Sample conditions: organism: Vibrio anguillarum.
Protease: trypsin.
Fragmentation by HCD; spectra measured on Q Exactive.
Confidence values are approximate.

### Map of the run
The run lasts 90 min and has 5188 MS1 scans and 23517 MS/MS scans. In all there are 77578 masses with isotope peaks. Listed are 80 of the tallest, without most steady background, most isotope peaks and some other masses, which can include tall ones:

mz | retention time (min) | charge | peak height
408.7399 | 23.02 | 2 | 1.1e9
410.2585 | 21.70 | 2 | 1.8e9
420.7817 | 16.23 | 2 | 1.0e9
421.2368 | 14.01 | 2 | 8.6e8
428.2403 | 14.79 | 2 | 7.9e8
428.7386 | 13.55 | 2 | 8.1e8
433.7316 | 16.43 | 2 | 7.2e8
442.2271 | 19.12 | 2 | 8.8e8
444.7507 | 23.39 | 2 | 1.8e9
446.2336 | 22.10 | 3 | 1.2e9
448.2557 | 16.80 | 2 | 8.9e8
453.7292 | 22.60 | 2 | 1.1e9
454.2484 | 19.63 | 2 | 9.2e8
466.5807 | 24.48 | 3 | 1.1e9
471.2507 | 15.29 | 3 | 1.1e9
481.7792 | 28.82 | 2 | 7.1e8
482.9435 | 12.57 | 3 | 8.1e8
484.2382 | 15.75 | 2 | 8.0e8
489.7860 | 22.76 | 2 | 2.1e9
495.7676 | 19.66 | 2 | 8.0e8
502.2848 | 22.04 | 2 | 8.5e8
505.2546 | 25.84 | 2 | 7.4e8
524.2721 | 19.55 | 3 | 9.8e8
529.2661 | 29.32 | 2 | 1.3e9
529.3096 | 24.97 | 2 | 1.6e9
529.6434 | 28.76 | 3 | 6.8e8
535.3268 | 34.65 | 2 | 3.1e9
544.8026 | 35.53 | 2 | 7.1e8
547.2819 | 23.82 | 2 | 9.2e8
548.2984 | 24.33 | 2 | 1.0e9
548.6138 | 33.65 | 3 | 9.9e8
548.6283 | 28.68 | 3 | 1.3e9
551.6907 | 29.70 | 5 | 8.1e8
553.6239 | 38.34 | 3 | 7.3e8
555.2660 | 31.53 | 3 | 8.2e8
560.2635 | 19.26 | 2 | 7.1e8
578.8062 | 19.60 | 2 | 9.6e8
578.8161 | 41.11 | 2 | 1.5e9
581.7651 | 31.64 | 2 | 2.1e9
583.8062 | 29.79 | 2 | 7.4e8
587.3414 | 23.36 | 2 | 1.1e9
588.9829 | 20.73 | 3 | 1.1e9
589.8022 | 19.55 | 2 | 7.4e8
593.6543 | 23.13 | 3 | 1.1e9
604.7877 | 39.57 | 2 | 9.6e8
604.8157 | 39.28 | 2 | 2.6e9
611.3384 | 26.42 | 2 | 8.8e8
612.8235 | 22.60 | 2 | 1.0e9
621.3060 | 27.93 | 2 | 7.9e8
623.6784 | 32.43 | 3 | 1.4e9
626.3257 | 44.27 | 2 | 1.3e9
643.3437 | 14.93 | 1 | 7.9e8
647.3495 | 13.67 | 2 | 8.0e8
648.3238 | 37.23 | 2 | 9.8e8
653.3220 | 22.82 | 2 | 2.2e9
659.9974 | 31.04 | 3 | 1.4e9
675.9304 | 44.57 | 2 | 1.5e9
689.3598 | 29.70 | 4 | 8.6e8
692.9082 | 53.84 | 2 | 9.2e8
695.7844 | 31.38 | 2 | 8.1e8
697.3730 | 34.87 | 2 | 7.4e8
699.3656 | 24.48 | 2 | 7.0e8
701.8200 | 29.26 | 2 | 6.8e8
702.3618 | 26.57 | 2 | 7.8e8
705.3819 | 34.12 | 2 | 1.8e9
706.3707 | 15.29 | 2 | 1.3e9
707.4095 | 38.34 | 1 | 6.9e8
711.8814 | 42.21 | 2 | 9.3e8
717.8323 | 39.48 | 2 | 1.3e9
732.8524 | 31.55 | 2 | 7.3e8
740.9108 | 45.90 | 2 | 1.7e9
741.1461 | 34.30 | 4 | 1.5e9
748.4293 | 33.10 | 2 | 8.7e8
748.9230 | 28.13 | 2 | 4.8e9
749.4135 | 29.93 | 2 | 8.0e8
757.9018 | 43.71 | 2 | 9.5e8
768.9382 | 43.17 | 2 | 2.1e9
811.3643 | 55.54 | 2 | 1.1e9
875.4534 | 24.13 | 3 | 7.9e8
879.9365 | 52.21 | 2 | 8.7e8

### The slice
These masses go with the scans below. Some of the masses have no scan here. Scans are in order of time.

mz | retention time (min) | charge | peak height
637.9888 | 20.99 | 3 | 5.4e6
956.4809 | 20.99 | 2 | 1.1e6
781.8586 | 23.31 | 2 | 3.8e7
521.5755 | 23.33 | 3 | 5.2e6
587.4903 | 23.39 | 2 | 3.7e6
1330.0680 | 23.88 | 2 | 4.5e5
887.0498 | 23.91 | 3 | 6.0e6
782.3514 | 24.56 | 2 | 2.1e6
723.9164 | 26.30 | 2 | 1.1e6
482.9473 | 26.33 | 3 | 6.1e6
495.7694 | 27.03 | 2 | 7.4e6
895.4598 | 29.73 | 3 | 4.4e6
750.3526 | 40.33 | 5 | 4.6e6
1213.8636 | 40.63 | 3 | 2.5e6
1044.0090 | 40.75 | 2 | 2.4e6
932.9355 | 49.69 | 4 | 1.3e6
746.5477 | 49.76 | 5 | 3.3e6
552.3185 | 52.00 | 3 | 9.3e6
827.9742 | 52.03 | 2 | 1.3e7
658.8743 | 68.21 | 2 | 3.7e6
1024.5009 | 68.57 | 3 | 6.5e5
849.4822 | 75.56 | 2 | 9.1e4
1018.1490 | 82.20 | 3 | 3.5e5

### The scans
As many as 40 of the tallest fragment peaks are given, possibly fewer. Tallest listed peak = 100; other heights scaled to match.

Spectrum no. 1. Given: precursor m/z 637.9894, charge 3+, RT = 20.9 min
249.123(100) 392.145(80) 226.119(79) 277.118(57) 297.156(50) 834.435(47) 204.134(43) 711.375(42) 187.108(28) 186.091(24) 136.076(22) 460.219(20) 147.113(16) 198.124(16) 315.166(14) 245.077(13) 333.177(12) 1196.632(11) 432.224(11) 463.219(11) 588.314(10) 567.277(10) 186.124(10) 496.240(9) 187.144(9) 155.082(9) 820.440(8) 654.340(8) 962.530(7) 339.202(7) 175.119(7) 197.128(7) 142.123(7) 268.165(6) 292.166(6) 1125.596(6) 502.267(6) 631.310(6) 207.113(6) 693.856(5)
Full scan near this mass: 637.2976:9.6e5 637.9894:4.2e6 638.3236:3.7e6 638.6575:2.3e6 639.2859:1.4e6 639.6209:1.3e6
Proposed peptide: FEDVPQAYKPGIAYEGK
Assignment confidence: 99%
Other contenders: -
Fragment assignments: 147.113: y1 | 204.134: y2 | 333.177: y3 | 496.240: y4 | 567.277: y5 | 834.435: y8 | 962.530: y9 | 1125.596: y10 | 1196.632: y11 | 711.375: y13 2+ | 277.118: b2 | 392.145: b3 | 186.124: y2-H2O | 187.108: y2-NH3 | 315.166: y3-H2O | 654.340: y12-NH3 2+ | 249.123: a2 | 155.082: PG internal | 197.128: VP internal | 198.124: PQ-CO internal | 226.119: PQ internal | 245.077: ED internal | 268.165: PGI internal | 292.166: YK internal | 297.156: PQA internal | 339.202: PGIA internal | 460.219: PQAY internal | 502.267: PGIAY internal | 588.314: PQAYK internal | 631.310: PGIAYE internal | 136.076: imm Y

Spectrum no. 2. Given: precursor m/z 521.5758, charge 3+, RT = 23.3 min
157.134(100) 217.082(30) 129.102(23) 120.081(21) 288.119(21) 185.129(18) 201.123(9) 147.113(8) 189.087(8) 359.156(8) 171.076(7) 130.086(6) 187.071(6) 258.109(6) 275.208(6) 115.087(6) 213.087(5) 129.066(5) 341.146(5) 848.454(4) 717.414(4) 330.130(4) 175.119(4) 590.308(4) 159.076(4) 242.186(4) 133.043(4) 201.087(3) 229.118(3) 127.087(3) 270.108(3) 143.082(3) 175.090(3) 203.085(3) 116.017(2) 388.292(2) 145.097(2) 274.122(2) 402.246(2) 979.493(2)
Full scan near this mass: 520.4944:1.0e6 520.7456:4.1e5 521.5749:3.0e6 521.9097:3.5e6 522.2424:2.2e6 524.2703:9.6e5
Proposed peptide: VEPDAGPC[Carbamidomethyl]FGMVQR
Assignment confidence: 90%
Other contenders: -
Fragment assignments: 175.119: y1 | 402.246: y3 | 590.308: y5 | 229.118: b2 | 201.123: a2 | 120.081: imm F | 133.043: imm C(cam)

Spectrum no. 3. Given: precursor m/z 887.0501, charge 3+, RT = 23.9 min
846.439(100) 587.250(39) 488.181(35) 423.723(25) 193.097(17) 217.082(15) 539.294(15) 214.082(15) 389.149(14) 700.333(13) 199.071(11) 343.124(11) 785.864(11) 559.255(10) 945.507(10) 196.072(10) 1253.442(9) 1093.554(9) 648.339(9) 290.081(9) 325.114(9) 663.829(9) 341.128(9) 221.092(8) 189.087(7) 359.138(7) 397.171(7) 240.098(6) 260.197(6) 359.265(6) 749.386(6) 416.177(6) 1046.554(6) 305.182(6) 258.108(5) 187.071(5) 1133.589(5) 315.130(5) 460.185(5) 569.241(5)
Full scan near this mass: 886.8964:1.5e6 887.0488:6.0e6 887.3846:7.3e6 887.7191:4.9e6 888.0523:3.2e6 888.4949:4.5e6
Proposed peptide: SSEMDC[Carbamidomethyl]NDKGEWSSTVPTC[Carbamidomethyl]EVIK
Assignment confidence: 85%
Other contenders: another sequence or form (confidence 15%)
Fragment assignments: 260.197: y2 | 359.265: y3 | 648.339: y5 | 749.386: y6 | 846.439: y7 | 423.723: y7 2+ | 945.507: y8 | 1046.554: y9 | 1133.589: y10 | 1253.442: b11 | 341.128: PTC[Carbamidomethyl]-H2O internal | 359.138: PTC[Carbamidomethyl] internal | 389.149: C[Carbamidomethyl]EV internal | 460.185: GEWS internal | 488.181: PTC[Carbamidomethyl]E internal | 587.250: PTC[Carbamidomethyl]EV internal | 700.333: PTC[Carbamidomethyl]EVI internal

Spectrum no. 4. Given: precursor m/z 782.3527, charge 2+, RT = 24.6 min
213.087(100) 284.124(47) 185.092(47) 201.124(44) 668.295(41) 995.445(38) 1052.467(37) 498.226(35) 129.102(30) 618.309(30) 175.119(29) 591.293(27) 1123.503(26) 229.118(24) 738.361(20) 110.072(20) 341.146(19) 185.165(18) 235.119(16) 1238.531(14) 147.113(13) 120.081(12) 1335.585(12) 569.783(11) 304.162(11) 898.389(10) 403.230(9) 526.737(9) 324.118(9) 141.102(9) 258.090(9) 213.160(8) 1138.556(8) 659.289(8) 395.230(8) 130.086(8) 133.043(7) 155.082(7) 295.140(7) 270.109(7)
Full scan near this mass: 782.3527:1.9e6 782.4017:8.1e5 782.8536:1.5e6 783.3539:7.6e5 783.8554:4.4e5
Against scan 2, this peptide measures about 0.99 Da heavier. Recurring here: scan 2's b2 and y1. Moved by the same mass: scan 2's y3 to 403.230, y5 to 591.293.
Proposed peptide: VEPDAGPC[Carbamidomethyl]FGMVQ[Deamidated]R
Assignment confidence: 99%
Other contenders: -
Fragment assignments: 175.119: y1 | 304.162: y2 | 403.230: y3 | 591.293: y5 | 738.361: y6 | 898.389: y7 | 995.445: y8 | 498.226: y8 2+ | 1052.467: y9 | 526.737: y9 2+ | 1123.503: y10 | 1238.531: y11 | 1335.585: y12 | 668.295: y12 2+ | 229.118: b2 | 659.289: y12-H2O 2+ | 201.124: a2 | 155.082: GP internal | 185.092: PD-CO internal | 213.087: PD internal | 258.090: PC[Carbamidomethyl] internal | 284.124: PDA internal | 341.146: PDAG internal | 120.081: imm F | 133.043: imm C(cam)

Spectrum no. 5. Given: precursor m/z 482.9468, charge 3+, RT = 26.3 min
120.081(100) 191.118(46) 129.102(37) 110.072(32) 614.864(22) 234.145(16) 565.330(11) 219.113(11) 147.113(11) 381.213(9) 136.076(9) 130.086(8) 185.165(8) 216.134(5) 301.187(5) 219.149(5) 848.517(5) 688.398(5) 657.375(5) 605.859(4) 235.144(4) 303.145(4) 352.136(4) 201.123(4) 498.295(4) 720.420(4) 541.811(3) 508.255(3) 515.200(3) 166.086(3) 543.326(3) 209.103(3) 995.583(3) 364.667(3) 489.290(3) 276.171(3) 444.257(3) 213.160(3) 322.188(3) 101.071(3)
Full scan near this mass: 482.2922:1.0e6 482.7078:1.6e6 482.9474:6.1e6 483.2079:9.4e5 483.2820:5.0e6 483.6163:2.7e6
Proposed peptide: AFVGRFIFKFSK
Assignment confidence: 99%
Other contenders: -
Fragment assignments: 147.113: y1 | 234.145: y2 | 381.213: y3 | 565.330: y9 2+ | 614.864: y10 2+ | 688.398: y11 2+ | 219.113: b2 | 129.102: y1-H2O | 130.086: y1-NH3 | 216.134: y2-H2O | 605.859: y10-H2O 2+ | 191.118: a2 | 276.171: FK internal | 120.081: imm F

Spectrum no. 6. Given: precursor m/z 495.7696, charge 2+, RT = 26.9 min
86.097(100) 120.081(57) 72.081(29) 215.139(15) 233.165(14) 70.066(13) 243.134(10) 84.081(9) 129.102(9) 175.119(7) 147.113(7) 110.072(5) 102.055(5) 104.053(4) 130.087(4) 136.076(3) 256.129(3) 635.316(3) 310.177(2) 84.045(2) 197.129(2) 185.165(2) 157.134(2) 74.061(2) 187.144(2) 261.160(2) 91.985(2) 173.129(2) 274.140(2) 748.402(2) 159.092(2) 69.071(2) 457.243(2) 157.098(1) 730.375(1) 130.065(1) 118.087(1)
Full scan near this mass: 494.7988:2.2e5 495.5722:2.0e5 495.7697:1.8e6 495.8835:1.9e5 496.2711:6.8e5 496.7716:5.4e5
Proposed peptide: LEITMLDR
Assignment confidence: 25%
Other contenders: TLWLESNK (confidence 5%); another sequence or form (confidence 70%)
The evidence is split between these peptides.
Fragment assignments (best match): 175.119: y1 | 635.316: y5 | 748.402: y6 | 243.134: b2 | 215.139: a2 | 74.061: imm T | 84.045: imm E-H2O | 86.097: imm L/I | 102.055: imm E | 104.053: imm M

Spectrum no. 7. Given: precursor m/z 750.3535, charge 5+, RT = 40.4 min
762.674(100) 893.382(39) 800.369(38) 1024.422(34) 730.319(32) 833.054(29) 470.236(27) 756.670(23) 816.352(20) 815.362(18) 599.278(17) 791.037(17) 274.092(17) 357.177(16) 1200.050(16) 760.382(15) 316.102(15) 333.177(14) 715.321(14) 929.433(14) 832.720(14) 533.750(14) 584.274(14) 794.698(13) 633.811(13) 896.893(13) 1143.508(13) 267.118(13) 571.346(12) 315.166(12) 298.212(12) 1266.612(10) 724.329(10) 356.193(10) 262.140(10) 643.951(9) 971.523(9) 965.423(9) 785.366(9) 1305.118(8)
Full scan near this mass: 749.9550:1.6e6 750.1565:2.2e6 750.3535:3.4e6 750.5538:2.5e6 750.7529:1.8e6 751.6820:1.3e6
Proposed peptide: C[Carbamidomethyl]LRPC[Carbamidomethyl]EIHTFDAEYHLQDLPLIMYMEHGEK with an M+2 precursor
Assignment confidence: 99%
Other contenders: -
Fragment assignments: 333.177: y3 | 470.236: y4 | 599.278: y5 | 730.319: y6 | 893.382: y7 | 1024.422: y8 | 816.352: b6 | 929.433: b7 | 533.750: b8 2+ | 584.274: b9 2+ | 715.321: b11 2+ | 815.362: b13 2+ | 896.893: b14 2+ | 965.423: b15 2+ | 643.951: b15 3+ | 724.329: b17 3+ | 1143.508: b18 2+ | 762.674: b18 3+ | 1200.050: b19 2+ | 800.369: b19 3+ | 832.720: b20 3+ | 1305.118: b21 2+ | 315.166: y3-H2O | 357.177: LQD internal | 833.054: b20 3+ M+1

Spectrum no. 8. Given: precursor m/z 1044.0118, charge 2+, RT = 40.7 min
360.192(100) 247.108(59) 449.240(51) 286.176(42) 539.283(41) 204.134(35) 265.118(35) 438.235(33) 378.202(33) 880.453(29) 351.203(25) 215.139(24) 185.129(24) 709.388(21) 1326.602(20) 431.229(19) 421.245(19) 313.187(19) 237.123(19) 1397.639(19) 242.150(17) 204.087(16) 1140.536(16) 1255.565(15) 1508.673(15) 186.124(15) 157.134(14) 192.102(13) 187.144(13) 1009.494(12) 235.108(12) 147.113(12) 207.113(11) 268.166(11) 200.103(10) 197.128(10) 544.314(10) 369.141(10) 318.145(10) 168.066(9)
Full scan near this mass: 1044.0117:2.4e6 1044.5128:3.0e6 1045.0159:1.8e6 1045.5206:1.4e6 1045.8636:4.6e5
Proposed peptide: YTLAIQAADMEGNGLTSFGK
Assignment confidence: 99%
Other contenders: -
Fragment assignments: 147.113: y1 | 204.134: y2 | 351.203: y3 | 438.235: y4 | 539.283: y5 | 709.388: y7 | 880.453: y9 | 1009.494: y10 | 1140.536: y11 | 1255.565: y12 | 1326.602: y13 | 1397.639: y14 | 265.118: b2 | 378.202: b3 | 449.240: b4 | 186.124: y2-H2O | 1508.673: y15-NH3 | 247.108: b2-H2O | 360.192: b3-H2O | 431.229: b4-H2O | 544.314: b5-H2O | 237.123: a2 | 421.245: a4 | 157.134: LA-CO internal | 185.129: LA internal | 187.144: TL-CO internal | 197.128: TL-H2O internal | 200.103: QA internal | 207.113: SF-CO internal | 215.139: TL internal | 235.108: SF internal | 242.150: IQ internal | 268.166: TLA-H2O internal | 286.176: TLA internal | 313.187: AIQ internal

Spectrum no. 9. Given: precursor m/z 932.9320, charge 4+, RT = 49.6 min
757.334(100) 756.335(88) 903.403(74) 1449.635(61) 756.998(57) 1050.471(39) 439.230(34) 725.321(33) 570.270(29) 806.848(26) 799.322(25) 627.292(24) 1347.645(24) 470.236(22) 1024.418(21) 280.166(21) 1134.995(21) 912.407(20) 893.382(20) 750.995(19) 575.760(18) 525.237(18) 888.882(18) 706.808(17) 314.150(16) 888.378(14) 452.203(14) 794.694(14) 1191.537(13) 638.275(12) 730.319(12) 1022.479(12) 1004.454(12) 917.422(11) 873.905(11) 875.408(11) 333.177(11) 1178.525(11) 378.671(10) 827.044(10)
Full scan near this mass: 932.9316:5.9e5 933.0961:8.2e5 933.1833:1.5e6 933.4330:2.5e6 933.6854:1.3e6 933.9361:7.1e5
Proposed peptide: C[Pyro-carbamidomethyl]LRPC[Carbamidomethyl]EIHTFDAEYHLQDLPLIMYMEHGEK
Assignment confidence: 70%
Other contenders: another sequence or form (confidence 30%)
Fragment assignments: 333.177: y3 | 470.236: y4 | 730.319: y6 | 893.382: y7 | 1024.418: y8 | 1347.645: y11 | 799.322: b6 | 912.407: b7 | 525.237: b8 2+ | 575.760: b9 2+ | 706.808: b11 2+ | 806.848: b13 2+ | 888.378: b14 2+ | 638.275: b15 3+ | 1134.995: b18 2+ | 756.998: b18 3+ | 1191.537: b19 2+ | 794.694: b19 3+ | 827.044: b20 3+ | 1004.454: b16-H2O 2+ | 757.334: b18 3+ M+1 | 888.882: b14 2+ M+1

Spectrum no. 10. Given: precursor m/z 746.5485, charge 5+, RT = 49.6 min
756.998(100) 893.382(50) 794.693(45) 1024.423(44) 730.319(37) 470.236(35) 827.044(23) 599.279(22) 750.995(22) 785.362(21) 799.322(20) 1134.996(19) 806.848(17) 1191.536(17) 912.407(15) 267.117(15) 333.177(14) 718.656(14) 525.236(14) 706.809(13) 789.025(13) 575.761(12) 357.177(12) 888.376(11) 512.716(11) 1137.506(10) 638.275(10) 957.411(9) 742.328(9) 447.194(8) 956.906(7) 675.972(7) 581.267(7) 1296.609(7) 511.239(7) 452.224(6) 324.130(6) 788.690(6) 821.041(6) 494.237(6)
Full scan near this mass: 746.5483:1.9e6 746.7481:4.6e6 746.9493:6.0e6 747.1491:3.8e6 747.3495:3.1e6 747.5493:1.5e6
Proposed peptide: C[Pyro-carbamidomethyl]LRPC[Carbamidomethyl]EIHTFDAEYHLQDLPLIMYMEHGEK
Assignment confidence: 70%
Other contenders: another sequence or form (confidence 30%)
Fragment assignments: 333.177: y3 | 470.236: y4 | 599.279: y5 | 730.319: y6 | 893.382: y7 | 447.194: y7 2+ | 1024.423: y8 | 512.716: y8 2+ | 1137.506: y9 | 799.322: b6 | 912.407: b7 | 525.236: b8 2+ | 575.761: b9 2+ | 706.809: b11 2+ | 742.328: b12 2+ | 806.848: b13 2+ | 888.376: b14 2+ | 956.906: b15 2+ | 638.275: b15 3+ | 675.972: b16 3+ | 718.656: b17 3+ | 1134.996: b18 2+ | 756.998: b18 3+ | 1191.536: b19 2+ | 794.693: b19 3+ | 827.044: b20 3+ | 1296.609: b21 2+ | 452.224: y4-H2O | 581.267: y5-H2O | 324.130: EHG internal | 357.177: LQD internal | 494.237: HLQD internal | 957.411: b15 2+ M+1

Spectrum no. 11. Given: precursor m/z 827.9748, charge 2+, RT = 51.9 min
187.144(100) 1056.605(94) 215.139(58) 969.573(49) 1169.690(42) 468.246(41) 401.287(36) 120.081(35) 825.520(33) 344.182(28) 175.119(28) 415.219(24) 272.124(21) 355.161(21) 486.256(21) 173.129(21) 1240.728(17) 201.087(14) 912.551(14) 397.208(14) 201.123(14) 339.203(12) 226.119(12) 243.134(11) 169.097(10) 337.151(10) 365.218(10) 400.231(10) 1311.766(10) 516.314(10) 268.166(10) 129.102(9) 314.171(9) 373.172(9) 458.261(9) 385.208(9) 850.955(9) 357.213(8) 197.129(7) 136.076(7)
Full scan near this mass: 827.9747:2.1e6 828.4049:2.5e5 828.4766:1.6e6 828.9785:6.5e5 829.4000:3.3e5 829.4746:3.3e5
Proposed peptide: TIEAAISGSPLVDLLR
Assignment confidence: 99%
Other contenders: -
Fragment assignments: 175.119: y1 | 401.287: y3 | 516.314: y4 | 825.520: y7 | 912.551: y8 | 969.573: y9 | 1056.605: y10 | 1169.690: y11 | 1240.728: y12 | 1311.766: y13 | 215.139: b2 | 344.182: b3 | 415.219: b4 | 486.256: b5 | 197.129: b2-H2O | 397.208: b4-H2O | 468.246: b5-H2O | 187.144: a2 | 458.261: a5 | 173.129: IS-CO internal | 201.087: EA internal | 201.123: IS internal | 243.134: IE internal | 272.124: EAA internal | 314.171: IEA internal | 385.208: IEAA internal

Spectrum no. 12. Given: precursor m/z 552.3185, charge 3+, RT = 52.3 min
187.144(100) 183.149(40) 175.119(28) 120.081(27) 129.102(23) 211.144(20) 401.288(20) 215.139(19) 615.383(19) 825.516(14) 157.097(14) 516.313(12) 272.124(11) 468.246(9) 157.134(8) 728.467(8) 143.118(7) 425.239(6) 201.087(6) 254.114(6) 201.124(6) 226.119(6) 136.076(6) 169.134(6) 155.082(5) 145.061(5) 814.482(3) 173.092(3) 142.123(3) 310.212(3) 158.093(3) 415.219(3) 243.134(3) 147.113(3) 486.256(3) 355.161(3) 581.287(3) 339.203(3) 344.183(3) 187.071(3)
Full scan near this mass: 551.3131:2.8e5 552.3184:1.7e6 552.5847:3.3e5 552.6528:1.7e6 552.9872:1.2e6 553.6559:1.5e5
Same neutral mass as scan 11, in a different charge state and at about the same time. Recurring here: scan 11's b2, b3, b4, b5, y1, y3, y4 and y7.
Proposed peptide: TIEAAISGSPLVDLLR
Assignment confidence: 99%
Other contenders: -
Fragment assignments: 175.119: y1 | 401.288: y3 | 516.313: y4 | 615.383: y5 | 728.467: y6 | 825.516: y7 | 215.139: b2 | 344.183: b3 | 415.219: b4 | 486.256: b5 | 158.093: y1-NH3 | 468.246: b5-H2O | 187.144: a2 | 145.061: SG internal | 173.092: EA-CO internal | 183.149: PL-CO internal | 201.087: EA internal | 201.124: IS internal | 211.144: PL internal | 243.134: IE internal | 254.114: EAA-H2O internal | 272.124: EAA internal | 310.212: PLV internal | 425.239: PLVD internal

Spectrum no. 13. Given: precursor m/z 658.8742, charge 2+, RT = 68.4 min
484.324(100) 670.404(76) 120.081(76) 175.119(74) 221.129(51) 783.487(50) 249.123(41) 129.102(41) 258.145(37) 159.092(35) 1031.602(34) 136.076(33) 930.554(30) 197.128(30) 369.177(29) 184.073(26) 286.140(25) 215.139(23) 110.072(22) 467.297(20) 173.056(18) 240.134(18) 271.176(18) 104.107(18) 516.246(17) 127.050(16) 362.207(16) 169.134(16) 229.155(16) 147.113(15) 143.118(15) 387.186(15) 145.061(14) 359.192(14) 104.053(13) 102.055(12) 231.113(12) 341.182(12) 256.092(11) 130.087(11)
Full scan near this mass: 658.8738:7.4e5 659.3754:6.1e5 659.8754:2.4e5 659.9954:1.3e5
Proposed peptide: N[Deamidated]GITFLWPVLR
Assignment confidence: 98%
Other contenders: -
Fragment assignments: 175.119: y1 | 484.324: y4 | 670.404: y5 | 783.487: y6 | 930.554: y7 | 1031.602: y8 | 173.056: b2 | 286.140: b3 | 387.186: b4 | 271.176: y2-NH3 | 467.297: y4-NH3 | 369.177: b4-H2O | 516.246: b5-H2O | 145.061: a2 | 258.145: a3 | 359.192: a4 | 169.134: PV-CO internal | 197.128: PV internal | 215.139: IT internal | 221.129: TF-CO internal | 231.113: TF-H2O internal | 249.123: TF internal | 362.207: ITF internal | 120.081: imm F | 159.092: imm W

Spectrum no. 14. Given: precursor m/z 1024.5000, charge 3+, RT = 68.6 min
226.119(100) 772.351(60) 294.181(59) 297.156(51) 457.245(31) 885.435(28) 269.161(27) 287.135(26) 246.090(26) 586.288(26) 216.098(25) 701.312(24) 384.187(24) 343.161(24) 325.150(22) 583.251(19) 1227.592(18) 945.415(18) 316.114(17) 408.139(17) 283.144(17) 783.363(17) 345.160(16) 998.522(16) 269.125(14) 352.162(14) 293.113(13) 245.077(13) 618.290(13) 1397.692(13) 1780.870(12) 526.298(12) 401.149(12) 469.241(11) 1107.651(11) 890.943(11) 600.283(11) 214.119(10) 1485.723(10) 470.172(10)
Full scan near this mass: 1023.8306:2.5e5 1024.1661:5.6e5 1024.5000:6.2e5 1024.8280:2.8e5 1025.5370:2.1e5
Proposed peptide: QSAMSIM[Oxidation]NVFYPAGASGLNDLIADEYFK with an M+3 precursor
Assignment confidence: 80%
Other contenders: QSAMSIM[Oxidation]N[Deamidated]VFYPAGASGLNDLIADEYFK with an M+2 precursor (confidence 5%)
Either deamidation, or the instrument picked a heavier isotope.
Fragment assignments (best match): 294.181: y2 | 457.245: y3 | 586.288: y4 | 701.312: y5 | 772.351: y6 | 885.435: y7 | 998.522: y8 | 1227.592: y10 | 1397.692: y12 | 1780.870: y17 | 890.943: y17 2+ | 216.098: b2 | 287.135: b3 | 618.290: b6 | 269.125: b3-H2O | 401.149: b4-NH3 | 600.283: b6-H2O | 214.119: NV internal | 226.119: PAG internal | 245.077: DE internal | 293.113: EY internal | 297.156: PAGA internal | 316.114: ADE internal | 343.161: LND internal | 384.187: PAGAS internal | 408.139: DEY internal

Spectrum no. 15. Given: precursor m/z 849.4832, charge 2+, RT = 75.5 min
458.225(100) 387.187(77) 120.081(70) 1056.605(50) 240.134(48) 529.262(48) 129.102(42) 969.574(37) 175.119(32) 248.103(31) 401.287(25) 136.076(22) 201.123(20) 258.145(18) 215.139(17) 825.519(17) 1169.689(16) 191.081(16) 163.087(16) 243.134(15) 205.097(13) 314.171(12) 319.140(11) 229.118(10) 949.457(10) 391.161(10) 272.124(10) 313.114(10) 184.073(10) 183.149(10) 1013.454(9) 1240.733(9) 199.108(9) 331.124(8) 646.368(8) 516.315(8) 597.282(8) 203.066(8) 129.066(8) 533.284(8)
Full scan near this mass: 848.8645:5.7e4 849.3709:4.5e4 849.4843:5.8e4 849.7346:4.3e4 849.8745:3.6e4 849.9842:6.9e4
Compared with scan 11, the neutral mass is about 43.02 Da heavier. Shared peaks include that scan's y1, y3, y4, y7, y9, y10, y11 and y12. Shifted by that mass: scan 11's b4 to 458.225, b5 to 529.262.
Proposed peptide: [Carbamyl]-TIEAAISGSPLVDLLR
Assignment confidence: 90%
Other contenders: -
Fragment assignments: 175.119: y1 | 401.287: y3 | 516.315: y4 | 825.519: y7 | 969.574: y9 | 1056.605: y10 | 1169.689: y11 | 1240.733: y12 | 258.145: b2 | 387.187: b3 | 458.225: b4 | 529.262: b5 | 240.134: b2-H2O | 201.123: IS internal | 215.139: IE-CO internal | 229.118: DL internal | 243.134: IE internal | 272.124: EAA internal | 314.171: IEA internal

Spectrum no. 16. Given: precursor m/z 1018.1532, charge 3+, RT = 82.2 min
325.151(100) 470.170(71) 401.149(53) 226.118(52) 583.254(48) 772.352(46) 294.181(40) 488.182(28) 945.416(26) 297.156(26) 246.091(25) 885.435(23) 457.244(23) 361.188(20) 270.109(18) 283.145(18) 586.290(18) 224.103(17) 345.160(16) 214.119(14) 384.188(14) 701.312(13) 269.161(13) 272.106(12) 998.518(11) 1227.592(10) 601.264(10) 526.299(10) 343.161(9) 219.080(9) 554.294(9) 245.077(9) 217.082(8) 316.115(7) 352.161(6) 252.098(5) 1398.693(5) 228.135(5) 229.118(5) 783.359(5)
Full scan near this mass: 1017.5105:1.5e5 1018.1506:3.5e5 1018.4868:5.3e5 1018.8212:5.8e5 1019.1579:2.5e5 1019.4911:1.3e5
Proposed peptide: QSAMSIMNVFYPAGASGLNDLIADEYFK
Assignment confidence: 90%
Other contenders: -
Fragment assignments: 294.181: y2 | 457.244: y3 | 586.290: y4 | 701.312: y5 | 772.352: y6 | 885.435: y7 | 998.518: y8 | 1227.592: y10 | 270.109: b3-NH3 | 401.149: b4-NH3 | 488.182: b5-NH3 | 601.264: b6-NH3 | 945.416: b9-NH3 | 226.118: PAG internal | 297.156: PAGA internal | 316.115: ADE internal | 343.161: LND internal | 345.160: MNV internal | 361.188: NVF internal | 384.188: PAGAS internal

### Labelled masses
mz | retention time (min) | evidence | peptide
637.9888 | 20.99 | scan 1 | FEDVPQAYKPGIAYEGK
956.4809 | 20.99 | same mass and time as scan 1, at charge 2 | FEDVPQAYKPGIAYEGK
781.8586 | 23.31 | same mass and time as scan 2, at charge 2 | VEPDAGPC[Carbamidomethyl]FGMVQR
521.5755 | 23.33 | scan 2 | VEPDAGPC[Carbamidomethyl]FGMVQR
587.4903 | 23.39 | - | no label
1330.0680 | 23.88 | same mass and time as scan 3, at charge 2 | SSEMDC[Carbamidomethyl]NDKGEWSSTVPTC[Carbamidomethyl]EVIK
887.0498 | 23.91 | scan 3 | SSEMDC[Carbamidomethyl]NDKGEWSSTVPTC[Carbamidomethyl]EVIK
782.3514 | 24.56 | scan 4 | VEPDAGPC[Carbamidomethyl]FGMVQ[Deamidated]R
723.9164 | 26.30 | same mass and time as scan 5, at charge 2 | AFVGRFIFKFSK
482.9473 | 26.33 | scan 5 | AFVGRFIFKFSK
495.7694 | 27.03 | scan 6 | LEITMLDR (only a guess)
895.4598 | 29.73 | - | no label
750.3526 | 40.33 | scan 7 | C[Carbamidomethyl]LRPC[Carbamidomethyl]EIHTFDAEYHLQDLPLIMYMEHGEK with an M+2 precursor
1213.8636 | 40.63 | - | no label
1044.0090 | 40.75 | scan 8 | YTLAIQAADMEGNGLTSFGK
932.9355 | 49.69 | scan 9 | C[Pyro-carbamidomethyl]LRPC[Carbamidomethyl]EIHTFDAEYHLQDLPLIMYMEHGEK (uncertain)
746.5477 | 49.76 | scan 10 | C[Pyro-carbamidomethyl]LRPC[Carbamidomethyl]EIHTFDAEYHLQDLPLIMYMEHGEK (uncertain)
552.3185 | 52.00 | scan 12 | TIEAAISGSPLVDLLR
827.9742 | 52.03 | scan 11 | TIEAAISGSPLVDLLR
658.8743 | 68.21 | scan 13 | N[Deamidated]GITFLWPVLR
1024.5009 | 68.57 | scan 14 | QSAMSIM[Oxidation]NVFYPAGASGLNDLIADEYFK with an M+3 precursor (uncertain)
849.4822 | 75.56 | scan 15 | [Carbamyl]-TIEAAISGSPLVDLLR
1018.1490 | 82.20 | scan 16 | QSAMSIMNVFYPAGASGLNDLIADEYFK